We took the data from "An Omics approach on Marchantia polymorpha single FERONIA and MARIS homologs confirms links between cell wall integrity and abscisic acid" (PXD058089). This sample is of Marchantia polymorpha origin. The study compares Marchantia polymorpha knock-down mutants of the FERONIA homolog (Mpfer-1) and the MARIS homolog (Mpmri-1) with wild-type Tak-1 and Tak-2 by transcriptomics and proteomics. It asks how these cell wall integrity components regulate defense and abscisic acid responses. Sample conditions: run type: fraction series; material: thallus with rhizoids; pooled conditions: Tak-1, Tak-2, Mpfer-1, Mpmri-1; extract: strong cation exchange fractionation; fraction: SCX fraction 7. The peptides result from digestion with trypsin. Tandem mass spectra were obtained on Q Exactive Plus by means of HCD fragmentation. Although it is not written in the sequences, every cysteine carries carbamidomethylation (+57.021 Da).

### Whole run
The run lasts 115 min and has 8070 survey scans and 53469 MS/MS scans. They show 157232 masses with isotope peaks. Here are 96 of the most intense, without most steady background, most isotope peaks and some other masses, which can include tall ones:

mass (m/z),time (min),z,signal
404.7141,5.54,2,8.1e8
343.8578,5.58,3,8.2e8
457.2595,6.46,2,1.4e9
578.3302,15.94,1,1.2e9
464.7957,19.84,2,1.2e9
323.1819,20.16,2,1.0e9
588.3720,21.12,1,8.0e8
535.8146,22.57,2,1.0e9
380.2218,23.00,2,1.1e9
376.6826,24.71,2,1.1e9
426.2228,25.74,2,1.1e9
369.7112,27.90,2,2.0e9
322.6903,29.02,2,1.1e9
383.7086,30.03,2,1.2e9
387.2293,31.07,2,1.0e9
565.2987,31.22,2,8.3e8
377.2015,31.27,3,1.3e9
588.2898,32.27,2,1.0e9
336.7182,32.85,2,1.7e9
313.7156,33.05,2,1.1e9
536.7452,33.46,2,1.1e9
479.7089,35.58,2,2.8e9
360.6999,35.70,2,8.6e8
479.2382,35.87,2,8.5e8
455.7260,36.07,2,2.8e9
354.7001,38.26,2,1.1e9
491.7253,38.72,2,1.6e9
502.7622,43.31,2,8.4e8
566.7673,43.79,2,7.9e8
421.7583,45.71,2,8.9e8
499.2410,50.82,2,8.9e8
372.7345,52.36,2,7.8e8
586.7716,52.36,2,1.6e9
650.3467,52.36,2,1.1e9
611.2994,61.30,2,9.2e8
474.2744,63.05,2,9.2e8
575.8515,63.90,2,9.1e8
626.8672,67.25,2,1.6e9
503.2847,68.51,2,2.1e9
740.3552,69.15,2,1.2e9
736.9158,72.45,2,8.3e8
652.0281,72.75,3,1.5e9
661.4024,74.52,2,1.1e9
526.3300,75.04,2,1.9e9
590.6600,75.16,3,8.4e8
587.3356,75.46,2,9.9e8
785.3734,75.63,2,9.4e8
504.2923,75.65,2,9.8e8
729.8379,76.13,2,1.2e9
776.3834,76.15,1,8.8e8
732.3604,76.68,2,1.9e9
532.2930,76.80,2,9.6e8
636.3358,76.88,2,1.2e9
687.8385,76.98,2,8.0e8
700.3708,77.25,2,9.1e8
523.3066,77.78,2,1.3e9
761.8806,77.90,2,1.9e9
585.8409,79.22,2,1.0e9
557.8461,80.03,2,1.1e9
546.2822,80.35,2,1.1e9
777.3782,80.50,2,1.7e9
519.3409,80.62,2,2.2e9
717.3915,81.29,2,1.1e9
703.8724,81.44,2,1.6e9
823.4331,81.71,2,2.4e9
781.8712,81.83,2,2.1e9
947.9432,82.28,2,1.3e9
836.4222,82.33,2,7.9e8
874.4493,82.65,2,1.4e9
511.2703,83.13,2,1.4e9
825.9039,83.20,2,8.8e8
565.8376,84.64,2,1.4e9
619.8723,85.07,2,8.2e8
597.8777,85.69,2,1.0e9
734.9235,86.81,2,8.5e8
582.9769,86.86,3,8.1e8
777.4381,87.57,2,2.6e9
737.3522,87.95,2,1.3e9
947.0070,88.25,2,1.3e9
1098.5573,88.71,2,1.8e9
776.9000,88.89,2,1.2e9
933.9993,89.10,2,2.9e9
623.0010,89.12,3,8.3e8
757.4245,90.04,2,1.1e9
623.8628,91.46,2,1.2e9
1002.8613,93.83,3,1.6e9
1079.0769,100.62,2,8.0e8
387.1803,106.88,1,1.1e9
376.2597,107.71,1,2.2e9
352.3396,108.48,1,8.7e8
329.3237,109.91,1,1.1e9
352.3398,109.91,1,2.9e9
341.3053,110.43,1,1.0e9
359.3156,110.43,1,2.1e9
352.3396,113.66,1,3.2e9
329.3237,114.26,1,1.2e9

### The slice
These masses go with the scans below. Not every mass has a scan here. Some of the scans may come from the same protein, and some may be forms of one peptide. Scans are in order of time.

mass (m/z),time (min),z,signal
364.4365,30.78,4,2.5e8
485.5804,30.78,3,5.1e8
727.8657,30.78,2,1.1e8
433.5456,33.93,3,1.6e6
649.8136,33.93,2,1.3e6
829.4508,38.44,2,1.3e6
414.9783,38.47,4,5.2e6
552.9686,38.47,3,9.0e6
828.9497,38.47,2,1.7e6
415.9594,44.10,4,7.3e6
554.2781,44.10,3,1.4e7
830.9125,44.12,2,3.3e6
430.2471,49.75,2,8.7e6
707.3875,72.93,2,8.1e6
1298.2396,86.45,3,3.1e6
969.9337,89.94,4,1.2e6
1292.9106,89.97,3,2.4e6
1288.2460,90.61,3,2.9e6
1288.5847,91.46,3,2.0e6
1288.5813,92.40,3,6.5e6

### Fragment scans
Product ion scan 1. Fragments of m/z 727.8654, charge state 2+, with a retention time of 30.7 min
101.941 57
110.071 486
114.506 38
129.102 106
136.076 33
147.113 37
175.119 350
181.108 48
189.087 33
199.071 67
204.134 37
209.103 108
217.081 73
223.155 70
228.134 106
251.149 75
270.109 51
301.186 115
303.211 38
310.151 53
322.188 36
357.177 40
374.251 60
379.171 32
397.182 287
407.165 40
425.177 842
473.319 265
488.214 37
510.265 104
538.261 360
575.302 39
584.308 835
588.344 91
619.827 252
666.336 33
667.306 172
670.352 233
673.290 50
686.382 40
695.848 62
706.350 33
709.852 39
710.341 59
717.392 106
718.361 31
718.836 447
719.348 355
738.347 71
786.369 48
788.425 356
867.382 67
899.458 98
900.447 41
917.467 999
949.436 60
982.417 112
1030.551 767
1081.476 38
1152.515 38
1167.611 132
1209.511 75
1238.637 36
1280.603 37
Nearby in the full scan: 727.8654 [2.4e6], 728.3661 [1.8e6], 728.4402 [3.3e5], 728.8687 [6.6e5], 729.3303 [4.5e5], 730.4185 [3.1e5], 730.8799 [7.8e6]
Candidate sequences:
1) DTAHIEAEDVAKR | 0.99
Ions assigned: 175.12 is y1, 303.21 is y2, 374.25 is y3, 473.32 is y4, 588.34 is y5, 717.39 is y6, 788.43 is y7, 917.47 is y8, 1030.55 is y9, 1167.61 is y10, 584.31 is y10 2+, 1238.64 is y11, 619.83 is y11 2+, 670.35 is y12 2+, 217.08 is b2, 425.18 is b4, 538.26 is b5, 667.31 is b6, 738.35 is b7, 867.38 is b8, 982.42 is b9, 1081.48 is b10, 1152.52 is b11, 1280.60 is b12, 899.46 is y8-H2O, 900.45 is y8-NH3, 575.30 is y10-H2O 2+, 199.07 is b2-H2O, 270.11 is b3-H2O, 407.17 is b4-H2O, 189.09 is a2, 397.18 is a4, 510.27 is a5, 710.34 is a7, 719.35 is precursor-NH3 2+, 181.11 is internal AH-CO, 209.10 is internal AH, 223.16 is internal HI-CO, 251.15 is internal HI, 310.15 is internal TAH, 322.19 is internal AHI, 110.07 is imm H

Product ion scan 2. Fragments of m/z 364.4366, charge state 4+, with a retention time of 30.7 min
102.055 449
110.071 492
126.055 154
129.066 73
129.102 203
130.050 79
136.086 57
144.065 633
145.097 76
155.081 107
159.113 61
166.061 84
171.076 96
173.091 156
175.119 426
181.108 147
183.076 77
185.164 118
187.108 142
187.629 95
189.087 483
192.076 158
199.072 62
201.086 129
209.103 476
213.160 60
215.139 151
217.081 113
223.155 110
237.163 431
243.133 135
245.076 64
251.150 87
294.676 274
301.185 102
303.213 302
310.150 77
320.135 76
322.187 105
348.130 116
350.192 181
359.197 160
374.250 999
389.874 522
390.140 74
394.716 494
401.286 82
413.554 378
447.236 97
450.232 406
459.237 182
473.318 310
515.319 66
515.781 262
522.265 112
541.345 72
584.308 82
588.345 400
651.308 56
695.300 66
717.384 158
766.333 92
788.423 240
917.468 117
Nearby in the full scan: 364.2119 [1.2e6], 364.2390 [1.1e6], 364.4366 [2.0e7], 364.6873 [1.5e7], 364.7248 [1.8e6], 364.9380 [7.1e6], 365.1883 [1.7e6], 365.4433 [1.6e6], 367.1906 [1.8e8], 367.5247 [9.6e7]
Same neutral mass as scan 1, in a different charge state and at about the same time. Shared peaks include scan 1's y2, y3, y4, y5, y6, y7, y8 and y10 2+.
Candidate sequences:
1) DTAHIEAEDVAKR | 0.99
Ions assigned: 175.12 is y1, 303.21 is y2, 374.25 is y3, 187.63 is y3 2+, 473.32 is y4, 237.16 is y4 2+, 588.35 is y5, 294.68 is y5 2+, 717.38 is y6, 359.20 is y6 2+, 788.42 is y7, 394.72 is y7 2+, 917.47 is y8, 459.24 is y8 2+, 515.78 is y9 2+, 584.31 is y10 2+, 389.87 is y10 3+, 413.55 is y11 3+, 447.24 is y12 3+, 217.08 is b2, 350.19 is y6-H2O 2+, 450.23 is y8-H2O 2+, 199.07 is b2-H2O, 189.09 is a2, 145.10 is internal TA-CO, 155.08 is internal TA-H2O, 173.09 is internal TA, 181.11 is internal AH-CO, 183.08 is internal EA-H2O, 201.09 is internal EA, 209.10 is internal AH, 215.14 is internal IE-CO, 223.16 is internal HI-CO, 243.13 is internal IE, 245.08 is internal ED, 251.15 is internal HI, 310.15 is internal TAH, 322.19 is internal AHI, 102.06 is imm E, 110.07 is imm H

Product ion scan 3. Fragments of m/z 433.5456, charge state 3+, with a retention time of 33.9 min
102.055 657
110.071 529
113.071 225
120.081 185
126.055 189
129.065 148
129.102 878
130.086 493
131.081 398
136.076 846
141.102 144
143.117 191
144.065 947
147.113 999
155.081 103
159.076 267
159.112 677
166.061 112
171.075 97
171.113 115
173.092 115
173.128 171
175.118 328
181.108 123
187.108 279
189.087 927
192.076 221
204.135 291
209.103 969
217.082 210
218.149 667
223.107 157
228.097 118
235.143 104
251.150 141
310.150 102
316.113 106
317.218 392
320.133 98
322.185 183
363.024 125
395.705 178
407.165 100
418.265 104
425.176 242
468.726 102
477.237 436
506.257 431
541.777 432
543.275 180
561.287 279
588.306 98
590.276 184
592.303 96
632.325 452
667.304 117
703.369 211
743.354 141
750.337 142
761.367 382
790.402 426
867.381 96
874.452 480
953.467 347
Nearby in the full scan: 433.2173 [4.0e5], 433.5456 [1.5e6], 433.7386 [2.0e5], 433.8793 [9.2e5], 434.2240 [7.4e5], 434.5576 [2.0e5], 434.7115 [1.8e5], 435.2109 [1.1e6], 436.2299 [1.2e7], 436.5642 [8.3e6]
Against scan 1, this peptide measures about 156.10 Da lighter. The peaks in common include that scan's b2, b4, b6 and b8. Shifted by that mass: that scan's y2 to 147.11 (y1 here), y3 to 218.15 (y2 here), y4 to 317.22 (y3 here), y6 to 561.29 (y5 here), y7 to 632.33 (y6 here).
Candidate sequences:
1) DTAHIEAEDVAK | 0.99
Ions assigned: 147.11 is y1, 218.15 is y2, 317.22 is y3, 159.11 is y3 2+, 561.29 is y5, 632.33 is y6, 761.37 is y7, 874.45 is y8, 506.26 is y9 2+, 541.78 is y10 2+, 592.30 is y11 2+, 217.08 is b2, 425.18 is b4, 667.30 is b6, 867.38 is b8, 129.10 is y1-H2O, 130.09 is y1-NH3, 543.28 is y5-H2O, 743.35 is y7-H2O, 407.17 is b4-H2O, 189.09 is a2, 143.12 is internal VA-CO, 155.08 is internal TA-H2O, 171.11 is internal VA, 173.09 is internal TA, 181.11 is internal AH-CO, 209.10 is internal AH, 251.15 is internal HI, 310.15 is internal TAH, 316.11 is internal AED, 322.19 is internal AHI, 102.06 is imm E, 110.07 is imm H

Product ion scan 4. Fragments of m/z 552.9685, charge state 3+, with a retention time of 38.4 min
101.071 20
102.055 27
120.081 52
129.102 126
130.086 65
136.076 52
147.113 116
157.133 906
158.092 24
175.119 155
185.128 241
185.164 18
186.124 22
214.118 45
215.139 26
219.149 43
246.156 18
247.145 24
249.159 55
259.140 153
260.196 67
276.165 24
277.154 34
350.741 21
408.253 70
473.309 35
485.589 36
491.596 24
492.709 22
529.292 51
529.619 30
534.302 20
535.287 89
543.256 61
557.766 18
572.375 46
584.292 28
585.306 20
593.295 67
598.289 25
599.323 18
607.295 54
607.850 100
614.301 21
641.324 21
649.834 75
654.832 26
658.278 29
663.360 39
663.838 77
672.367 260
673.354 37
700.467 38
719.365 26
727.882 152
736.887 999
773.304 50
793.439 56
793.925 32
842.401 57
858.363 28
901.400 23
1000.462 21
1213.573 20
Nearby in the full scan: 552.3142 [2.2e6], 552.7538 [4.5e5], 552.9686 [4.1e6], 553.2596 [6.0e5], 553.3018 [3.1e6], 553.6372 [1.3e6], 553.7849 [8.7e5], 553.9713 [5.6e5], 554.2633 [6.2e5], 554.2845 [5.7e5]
Candidate sequences:
1) AIEEGRADDKVNVLK | 0.99
Ions assigned: 147.11 is y1, 260.20 is y2, 473.31 is y4, 572.38 is y5, 700.47 is y6, 350.74 is y6 2+, 408.25 is y7 2+, 607.85 is y11 2+, 672.37 is y12 2+, 736.89 is y13 2+, 491.60 is y13 3+, 793.44 is y14 2+, 529.29 is y14 3+, 185.13 is b2, 842.40 is b8, 543.26 is b10 2+, 129.10 is y1-H2O, 130.09 is y1-NH3, 599.32 is y11-NH3 2+, 663.36 is y12-H2O 2+, 727.88 is y13-H2O 2+, 584.29 is b11-NH3 2+, 157.13 is a2, 186.12 is internal VN-CO, 214.12 is internal VN, 102.06 is imm E

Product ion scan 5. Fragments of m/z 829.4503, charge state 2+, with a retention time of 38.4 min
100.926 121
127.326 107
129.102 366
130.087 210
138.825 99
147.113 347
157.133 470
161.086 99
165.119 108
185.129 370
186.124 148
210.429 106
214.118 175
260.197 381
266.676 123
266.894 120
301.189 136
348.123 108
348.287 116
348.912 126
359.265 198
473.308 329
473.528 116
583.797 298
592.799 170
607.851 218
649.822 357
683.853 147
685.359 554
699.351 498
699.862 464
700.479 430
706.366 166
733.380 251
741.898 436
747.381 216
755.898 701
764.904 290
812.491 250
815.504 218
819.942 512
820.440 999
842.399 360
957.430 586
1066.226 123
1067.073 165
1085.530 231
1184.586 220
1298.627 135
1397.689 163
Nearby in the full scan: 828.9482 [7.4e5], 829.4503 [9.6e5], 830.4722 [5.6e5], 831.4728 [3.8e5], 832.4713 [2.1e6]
Candidate sequences:
1) AIEEGRADDKVNVLK picked at isotope +1 | 0.99
Ions assigned: 147.11 is y1, 260.20 is y2, 359.27 is y3, 473.31 is y4, 700.48 is y6, 815.50 is y7, 607.85 is y11 2+, 185.13 is b2, 842.40 is b8, 957.43 is b9, 1085.53 is b10, 1184.59 is b11, 592.80 is b11 2+, 1298.63 is b12, 649.82 is b12 2+, 1397.69 is b13, 699.35 is b13 2+, 755.90 is b14 2+, 129.10 is y1-H2O, 130.09 is y1-NH3, 583.80 is b11-H2O 2+, 747.38 is b14-NH3 2+, 157.13 is a2, 819.94 is precursor-H2O 2+, 820.44 is precursor-NH3 2+, 186.12 is internal VN-CO, 214.12 is internal VN

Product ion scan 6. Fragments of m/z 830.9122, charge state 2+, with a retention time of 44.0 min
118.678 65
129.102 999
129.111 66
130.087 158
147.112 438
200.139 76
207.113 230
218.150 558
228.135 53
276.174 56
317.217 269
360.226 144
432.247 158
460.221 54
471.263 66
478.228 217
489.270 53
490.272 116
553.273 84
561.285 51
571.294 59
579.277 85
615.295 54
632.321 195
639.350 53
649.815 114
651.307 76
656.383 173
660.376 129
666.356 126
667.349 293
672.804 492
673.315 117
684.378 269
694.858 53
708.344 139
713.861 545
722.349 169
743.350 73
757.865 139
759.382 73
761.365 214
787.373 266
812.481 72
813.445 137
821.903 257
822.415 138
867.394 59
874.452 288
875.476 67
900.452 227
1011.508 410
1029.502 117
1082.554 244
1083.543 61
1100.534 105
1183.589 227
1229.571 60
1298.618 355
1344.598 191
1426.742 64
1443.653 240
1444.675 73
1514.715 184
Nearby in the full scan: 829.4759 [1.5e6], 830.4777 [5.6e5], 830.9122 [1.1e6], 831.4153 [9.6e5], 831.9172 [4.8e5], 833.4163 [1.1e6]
Against scan 3, this peptide measures about 362.19 Da heavier. Shared peaks include that scan's y1, y2, y3, y5, y6, y7 and y8. Shifted by that mass: that scan's b2 to 579.28 (b5 here), b4 to 787.37 (b7 here), b6 to 1029.50 (b9 here), b8 to 1229.57 (b11 here).
Candidate sequences:
1) SFKDTAHIEAEDVAK | 0.99
Ions assigned: 147.11 is y1, 218.15 is y2, 317.22 is y3, 432.25 is y4, 561.29 is y5, 632.32 is y6, 761.37 is y7, 874.45 is y8, 1011.51 is y9, 1082.55 is y10, 1183.59 is y11, 1298.62 is y12, 649.82 is y12 2+, 1426.74 is y13, 713.86 is y13 2+, 478.23 is b4, 579.28 is b5, 787.37 is b7, 900.45 is b8, 1029.50 is b9, 1100.53 is b10, 1229.57 is b11, 615.30 is b11 2+, 1344.60 is b12, 672.80 is b12 2+, 1443.65 is b13, 722.35 is b13 2+, 1514.72 is b14, 757.87 is b14 2+, 129.10 is y1-H2O, 130.09 is y1-NH3, 200.14 is y2-H2O, 743.35 is y7-H2O, 460.22 is b4-H2O, 207.11 is a2, 759.38 is a7, 821.90 is precursor-H2O 2+, 822.42 is precursor-NH3 2+

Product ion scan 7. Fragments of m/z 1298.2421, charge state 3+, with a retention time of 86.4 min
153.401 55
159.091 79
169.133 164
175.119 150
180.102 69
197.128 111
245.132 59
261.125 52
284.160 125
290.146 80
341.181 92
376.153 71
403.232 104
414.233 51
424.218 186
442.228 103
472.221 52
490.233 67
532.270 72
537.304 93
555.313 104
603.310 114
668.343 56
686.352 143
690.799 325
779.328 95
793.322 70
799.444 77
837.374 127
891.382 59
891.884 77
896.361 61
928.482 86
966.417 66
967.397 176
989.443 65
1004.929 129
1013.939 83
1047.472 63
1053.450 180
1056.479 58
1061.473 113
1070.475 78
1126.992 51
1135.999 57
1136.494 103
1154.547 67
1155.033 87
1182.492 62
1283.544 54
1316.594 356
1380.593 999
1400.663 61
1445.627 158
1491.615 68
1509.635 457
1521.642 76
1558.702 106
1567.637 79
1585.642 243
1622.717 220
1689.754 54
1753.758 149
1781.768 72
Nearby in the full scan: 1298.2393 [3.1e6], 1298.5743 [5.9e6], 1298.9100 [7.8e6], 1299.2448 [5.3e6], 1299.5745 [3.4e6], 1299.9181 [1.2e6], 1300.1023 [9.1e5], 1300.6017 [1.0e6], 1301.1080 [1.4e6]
Candidate sequences:
1) LMDYGYHAPTMSW[Dioxidation]PVSGTLMIEPTESESM[Oxidation]AELDR | 0.45
2) LMDYGYHAPTM[Dioxidation]SWPVSGTLMIEPTESESM[Oxidation]AELDR | 0.35
3) other | 0.20
Ions assigned, taking the likeliest candidate: 175.12 is y1, 290.15 is y2, 403.23 is y3, 532.27 is y4, 603.31 is y5, 837.37 is y7, 966.42 is y8, 1053.45 is y9, 1182.49 is y10, 1283.54 is y11, 1380.59 is y12, 690.80 is y12 2+, 1509.64 is y13, 1622.72 is y14, 1753.76 is y15, 1056.48 is y19 2+, 1154.55 is y21 2+, 245.13 is b2, 1585.64 is b13, 793.32 is b13 2+, 1781.77 is b15, 891.38 is b15 2+, 1013.94 is b18 2+, 1070.48 is b19 2+, 1136.00 is b20 2+, 1316.59 is y12-CH4SO, 1491.62 is y13-H2O, 1689.75 is y15-CH4SO, 1047.47 is y19-H2O 2+, 1567.64 is b13-H2O, 1004.93 is b18-H2O 2+, 1061.47 is b19-H2O 2+, 1126.99 is b20-H2O 2+, 169.13 is internal PV-CO, 197.13 is internal PV, 284.16 is internal PVS, 341.18 is internal PVSG, 442.23 is internal PVSGT, 555.31 is internal PVSGTL, 159.09 is imm W, 891.88 is b15 2+ 13C, 1136.49 is b20 2+ 13C

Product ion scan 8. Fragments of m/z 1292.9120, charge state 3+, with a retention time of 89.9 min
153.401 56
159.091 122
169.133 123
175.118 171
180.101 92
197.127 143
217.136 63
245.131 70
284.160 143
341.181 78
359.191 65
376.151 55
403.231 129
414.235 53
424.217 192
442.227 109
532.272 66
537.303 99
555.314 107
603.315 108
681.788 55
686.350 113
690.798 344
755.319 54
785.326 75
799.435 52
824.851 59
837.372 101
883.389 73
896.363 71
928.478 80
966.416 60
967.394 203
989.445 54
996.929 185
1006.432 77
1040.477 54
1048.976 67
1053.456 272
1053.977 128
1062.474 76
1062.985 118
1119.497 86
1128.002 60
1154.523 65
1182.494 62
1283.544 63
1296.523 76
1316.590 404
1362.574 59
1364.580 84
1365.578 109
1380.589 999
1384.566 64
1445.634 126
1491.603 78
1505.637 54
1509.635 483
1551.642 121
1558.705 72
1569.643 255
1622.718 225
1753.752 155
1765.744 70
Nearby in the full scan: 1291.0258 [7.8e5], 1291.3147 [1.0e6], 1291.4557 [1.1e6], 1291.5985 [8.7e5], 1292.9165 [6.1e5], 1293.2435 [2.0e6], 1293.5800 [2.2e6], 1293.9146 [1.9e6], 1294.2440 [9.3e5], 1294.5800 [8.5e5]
Candidate sequences:
1) LM[Oxidation]DYGYHAPTMSWPVSGTLMIEPTESESM[Oxidation]AELDR | 0.99
Ions assigned: 175.12 is y1, 403.23 is y3, 532.27 is y4, 603.32 is y5, 837.37 is y7, 966.42 is y8, 1053.46 is y9, 1182.49 is y10, 1283.54 is y11, 1380.59 is y12, 690.80 is y12 2+, 1509.64 is y13, 755.32 is y13 2+, 1622.72 is y14, 1753.75 is y15, 1154.52 is y21 2+, 376.15 is b3, 896.36 is b7, 967.39 is b8, 1296.52 is b11, 1569.64 is b13, 785.33 is b13 2+, 1765.74 is b15, 883.39 is b15 2+, 1062.47 is b19 2+, 1128.00 is b20 2+, 989.45 is y9-CH4SO, 1316.59 is y12-CH4SO, 1362.57 is y12-H2O, 681.79 is y12-H2O 2+, 1445.63 is y13-CH4SO, 1491.60 is y13-H2O, 197.13 is b2-CH4SO, 1365.58 is b12-H2O, 1505.64 is b13-CH4SO, 1551.64 is b13-H2O, 824.85 is b14-H2O 2+, 996.93 is b18-H2O 2+, 217.14 is internal LM-CO, 245.13 is internal LM, 284.16 is internal PVS, 341.18 is internal PVSG, 359.19 is internal SGTL, 442.23 is internal PVSGT, 555.31 is internal PVSGTL, 159.09 is imm W

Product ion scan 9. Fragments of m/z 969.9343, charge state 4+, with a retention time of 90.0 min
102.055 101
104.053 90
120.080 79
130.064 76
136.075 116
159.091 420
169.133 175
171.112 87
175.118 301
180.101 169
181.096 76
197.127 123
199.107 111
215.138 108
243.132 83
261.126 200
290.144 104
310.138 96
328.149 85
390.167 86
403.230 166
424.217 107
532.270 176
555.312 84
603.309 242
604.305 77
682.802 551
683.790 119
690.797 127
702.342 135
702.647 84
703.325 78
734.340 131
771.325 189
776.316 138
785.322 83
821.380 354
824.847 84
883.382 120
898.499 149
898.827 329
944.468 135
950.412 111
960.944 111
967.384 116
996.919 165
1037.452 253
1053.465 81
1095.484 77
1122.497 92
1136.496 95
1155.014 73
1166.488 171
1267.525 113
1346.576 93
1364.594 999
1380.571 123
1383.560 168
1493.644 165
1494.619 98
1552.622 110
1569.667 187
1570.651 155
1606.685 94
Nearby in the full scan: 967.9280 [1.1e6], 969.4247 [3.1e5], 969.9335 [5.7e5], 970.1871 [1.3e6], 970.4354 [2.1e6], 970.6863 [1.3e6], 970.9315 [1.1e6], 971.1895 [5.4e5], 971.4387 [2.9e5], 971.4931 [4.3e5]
The same neutral mass as scan 8, at another charge and at about the same time. A modification may sit on another residue here, which would move the fragments between the two sites. The peaks in common include that scan's b8, b13, b13 2+, b15 2+, y1, y3, y4 and y5.
Candidate sequences:
1) LM[Oxidation]DYGYHAPTMSWPVSGTLM[Oxidation]IEPTESESMAELDR | 0.98
Ions assigned: 175.12 is y1, 290.14 is y2, 403.23 is y3, 532.27 is y4, 603.31 is y5, 734.34 is y6, 821.38 is y7, 950.41 is y8, 1037.45 is y9, 1166.49 is y10, 1267.53 is y11, 1364.59 is y12, 682.80 is y12 2+, 1493.64 is y13, 261.13 is b2, 967.38 is b8, 1383.56 is b12, 1569.67 is b13, 785.32 is b13 2+, 883.38 is b15 2+, 1346.58 is y12-H2O, 197.13 is b2-CH4SO, 776.32 is b13-H2O 2+, 824.85 is b14-H2O 2+, 996.92 is b18-H2O 2+, 1053.47 is b19-H2O 2+, 171.11 is internal PT-CO, 181.10 is internal PT-H2O, 199.11 is internal PT, 215.14 is internal TL, 243.13 is internal IE, 310.14 is internal EPT-H2O, 328.15 is internal EPT, 390.17 is internal M[Oxidation]IE, 555.31 is internal PVSGTL, 102.06 is imm E, 104.05 is imm M, 136.08 is imm Y, 159.09 is imm W

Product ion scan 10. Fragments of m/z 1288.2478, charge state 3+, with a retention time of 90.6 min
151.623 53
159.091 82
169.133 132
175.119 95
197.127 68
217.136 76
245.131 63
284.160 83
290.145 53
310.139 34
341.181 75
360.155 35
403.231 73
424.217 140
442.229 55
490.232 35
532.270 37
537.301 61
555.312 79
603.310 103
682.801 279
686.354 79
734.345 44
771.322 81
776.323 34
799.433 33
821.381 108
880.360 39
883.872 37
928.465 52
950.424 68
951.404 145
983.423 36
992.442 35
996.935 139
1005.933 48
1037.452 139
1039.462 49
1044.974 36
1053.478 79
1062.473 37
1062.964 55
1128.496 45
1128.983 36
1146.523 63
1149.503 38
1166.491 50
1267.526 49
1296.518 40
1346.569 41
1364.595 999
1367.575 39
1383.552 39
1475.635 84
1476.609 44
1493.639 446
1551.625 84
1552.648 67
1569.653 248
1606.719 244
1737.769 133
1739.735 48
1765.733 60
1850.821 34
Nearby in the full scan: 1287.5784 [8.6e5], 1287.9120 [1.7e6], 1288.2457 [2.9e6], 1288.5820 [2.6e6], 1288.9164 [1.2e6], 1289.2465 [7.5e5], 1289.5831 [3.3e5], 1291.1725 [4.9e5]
Candidate sequences:
1) LMDYGYHAPTM[Oxidation]SWPVSGTLMIEPTESESMAELDR picked at isotope +2 | 0.80
2) LMDYGYHAPTMSW[Oxidation]PVSGTLMIEPTESESMAELDR picked at isotope +2 | 0.15
Ions assigned, taking the likeliest candidate: 175.12 is y1, 290.15 is y2, 403.23 is y3, 532.27 is y4, 603.31 is y5, 734.35 is y6, 821.38 is y7, 950.42 is y8, 1037.45 is y9, 1166.49 is y10, 1267.53 is y11, 1364.60 is y12, 682.80 is y12 2+, 1493.64 is y13, 1606.72 is y14, 1737.77 is y15, 1850.82 is y16, 1146.52 is y21 2+, 245.13 is b2, 360.16 is b3, 880.36 is b7, 951.40 is b8, 1149.50 is b10, 1296.52 is b11, 1383.55 is b12, 1569.65 is b13, 1005.93 is b18 2+, 1062.47 is b19 2+, 1346.57 is y12-H2O, 1475.64 is y13-H2O, 1476.61 is y13-NH3, 1039.46 is y19-H2O 2+, 1551.63 is b13-H2O, 776.32 is b13-H2O 2+, 996.94 is b18-H2O 2+, 1053.48 is b19-H2O 2+, 217.14 is a2, 169.13 is internal PV-CO, 197.13 is internal PV, 284.16 is internal PVS, 341.18 is internal PVSG, 442.23 is internal PVSGT, 555.31 is internal PVSGTL, 159.09 is imm W

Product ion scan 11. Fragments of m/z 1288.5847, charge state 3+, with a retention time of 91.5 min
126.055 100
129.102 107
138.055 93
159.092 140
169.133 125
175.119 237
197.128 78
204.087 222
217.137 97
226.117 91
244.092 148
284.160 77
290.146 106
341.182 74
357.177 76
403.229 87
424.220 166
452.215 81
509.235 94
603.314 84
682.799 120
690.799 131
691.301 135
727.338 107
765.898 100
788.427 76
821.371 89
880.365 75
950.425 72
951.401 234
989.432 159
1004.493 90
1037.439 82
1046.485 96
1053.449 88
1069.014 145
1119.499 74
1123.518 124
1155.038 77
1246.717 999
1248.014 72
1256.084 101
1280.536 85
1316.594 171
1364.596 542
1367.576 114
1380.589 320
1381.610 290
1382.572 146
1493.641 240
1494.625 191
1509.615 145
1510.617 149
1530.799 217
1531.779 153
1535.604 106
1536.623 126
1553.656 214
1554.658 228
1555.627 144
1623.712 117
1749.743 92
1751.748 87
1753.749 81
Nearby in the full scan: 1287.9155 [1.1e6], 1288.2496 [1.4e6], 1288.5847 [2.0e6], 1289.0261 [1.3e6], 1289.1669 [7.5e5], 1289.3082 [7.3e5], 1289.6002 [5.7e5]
Candidate sequences:
1) LMDYGYHAPTMSWPVSGTLM[Oxidation]IEPTESESMAELDR picked at isotope +3 | 0.90
Ions assigned: 175.12 is y1, 290.15 is y2, 403.23 is y3, 603.31 is y5, 950.43 is y8, 1364.60 is y12, 682.80 is y12 2+, 1493.64 is y13, 1753.75 is y15, 880.37 is b7, 951.40 is b8, 1280.54 is b11, 1367.58 is b12, 1553.66 is b13, 217.14 is a2, 284.16 is internal PVS, 341.18 is internal PVSG, 159.09 is imm W, 1554.66 is b13 13C

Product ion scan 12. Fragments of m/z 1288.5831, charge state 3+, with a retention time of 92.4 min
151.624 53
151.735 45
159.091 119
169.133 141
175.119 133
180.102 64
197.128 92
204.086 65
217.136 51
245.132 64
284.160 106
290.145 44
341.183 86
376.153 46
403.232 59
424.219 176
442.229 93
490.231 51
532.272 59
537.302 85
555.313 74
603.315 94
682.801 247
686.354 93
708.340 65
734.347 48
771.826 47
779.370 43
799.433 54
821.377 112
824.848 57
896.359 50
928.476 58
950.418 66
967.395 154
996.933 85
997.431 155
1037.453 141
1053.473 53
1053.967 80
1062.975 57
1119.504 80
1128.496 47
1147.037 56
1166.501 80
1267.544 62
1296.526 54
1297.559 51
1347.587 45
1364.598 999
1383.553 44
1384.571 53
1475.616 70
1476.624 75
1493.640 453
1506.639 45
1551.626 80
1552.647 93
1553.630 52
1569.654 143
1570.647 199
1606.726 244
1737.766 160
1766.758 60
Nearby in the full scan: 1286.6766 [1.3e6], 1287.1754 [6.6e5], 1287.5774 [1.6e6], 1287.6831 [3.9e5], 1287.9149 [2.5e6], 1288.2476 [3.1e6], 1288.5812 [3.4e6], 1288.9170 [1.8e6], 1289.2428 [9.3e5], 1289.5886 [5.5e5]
Candidate sequences:
1) LM[Oxidation]DYGYHAPTMSWPVSGTLMIEPTESESMAELDR picked at isotope +3 | 0.95
2) LMDYGYH[Oxidation]APTMSWPVSGTLMIEPTESESMAELDR picked at isotope +3 | 0.05
Ions assigned, taking the likeliest candidate: 175.12 is y1, 290.15 is y2, 403.23 is y3, 532.27 is y4, 603.32 is y5, 734.35 is y6, 821.38 is y7, 950.42 is y8, 1037.45 is y9, 1166.50 is y10, 1267.54 is y11, 1364.60 is y12, 682.80 is y12 2+, 1493.64 is y13, 1606.73 is y14, 1737.77 is y15, 376.15 is b3, 896.36 is b7, 967.40 is b8, 1296.53 is b11, 1383.55 is b12, 1569.65 is b13, 1347.59 is y12-NH3, 1475.62 is y13-H2O, 1476.62 is y13-NH3, 197.13 is b2-CH4SO, 1551.63 is b13-H2O, 824.85 is b14-H2O 2+, 996.93 is b18-H2O 2+, 1053.47 is b19-H2O 2+, 217.14 is internal LM-CO, 245.13 is internal LM, 284.16 is internal PVS, 341.18 is internal PVSG, 442.23 is internal PVSGT, 555.31 is internal PVSGTL, 159.09 is imm W, 997.43 is b18-H2O 2+ 13C, 1053.97 is b19-H2O 2+ 13C, 1570.65 is b13 13C

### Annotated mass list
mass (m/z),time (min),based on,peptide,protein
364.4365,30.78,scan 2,DTAHIEAEDVAKR,Glycine cleavage system P protein (A0A176W5Y8)
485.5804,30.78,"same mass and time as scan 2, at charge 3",DTAHIEAEDVAKR,Glycine cleavage system P protein (A0A176W5Y8)
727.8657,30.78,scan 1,DTAHIEAEDVAKR,Glycine cleavage system P protein (A0A176W5Y8)
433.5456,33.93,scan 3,DTAHIEAEDVAK,Glycine cleavage system P protein (A0A176W5Y8)
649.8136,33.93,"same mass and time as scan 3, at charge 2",DTAHIEAEDVAK,Glycine cleavage system P protein (A0A176W5Y8)
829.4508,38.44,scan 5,AIEEGRADDKVNVLK picked at isotope +1,Glycine cleavage system P protein (A0A176W5Y8)
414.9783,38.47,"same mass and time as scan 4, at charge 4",AIEEGRADDKVNVLK,Glycine cleavage system P protein (A0A176W5Y8)
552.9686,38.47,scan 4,AIEEGRADDKVNVLK,Glycine cleavage system P protein (A0A176W5Y8)
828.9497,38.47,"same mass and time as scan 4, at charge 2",AIEEGRADDKVNVLK,Glycine cleavage system P protein (A0A176W5Y8)
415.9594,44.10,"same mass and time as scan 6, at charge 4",SFKDTAHIEAEDVAK,Glycine cleavage system P protein (A0A176W5Y8)
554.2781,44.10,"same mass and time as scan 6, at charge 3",SFKDTAHIEAEDVAK,Glycine cleavage system P protein (A0A176W5Y8)
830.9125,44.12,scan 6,SFKDTAHIEAEDVAK,Glycine cleavage system P protein (A0A176W5Y8)
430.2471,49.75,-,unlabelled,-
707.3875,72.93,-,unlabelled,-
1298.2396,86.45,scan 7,LMDYGYHAPTMSW[Dioxidation]PVSGTLMIEPTESESM[Oxidation]AELDR (site uncertain),Glycine cleavage system P protein (A0A176W5Y8)
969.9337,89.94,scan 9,LM[Oxidation]DYGYHAPTMSWPVSGTLM[Oxidation]IEPTESESMAELDR,Glycine cleavage system P protein (A0A176W5Y8)
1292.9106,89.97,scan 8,LM[Oxidation]DYGYHAPTMSWPVSGTLMIEPTESESM[Oxidation]AELDR,Glycine cleavage system P protein (A0A176W5Y8)
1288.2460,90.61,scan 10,LMDYGYHAPTM[Oxidation]SWPVSGTLMIEPTESESMAELDR picked at isotope +2 (site uncertain),Glycine cleavage system P protein (A0A176W5Y8)
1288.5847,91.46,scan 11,LMDYGYHAPTMSWPVSGTLM[Oxidation]IEPTESESMAELDR picked at isotope +3,Glycine cleavage system P protein (A0A176W5Y8)
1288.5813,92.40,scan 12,LM[Oxidation]DYGYHAPTMSWPVSGTLMIEPTESESMAELDR picked at isotope +3 (site uncertain),Glycine cleavage system P protein (A0A176W5Y8)

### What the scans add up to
- Scans 1, 2, 3, 4, 5, 6, 7, 8, 9, 10, 11 and 12: 5 peptides of Glycine cleavage system P protein (AXG93_1062s1130, A0A176W5Y8). These scans cover residues 898-947 and 961-975 of its 1043 residues.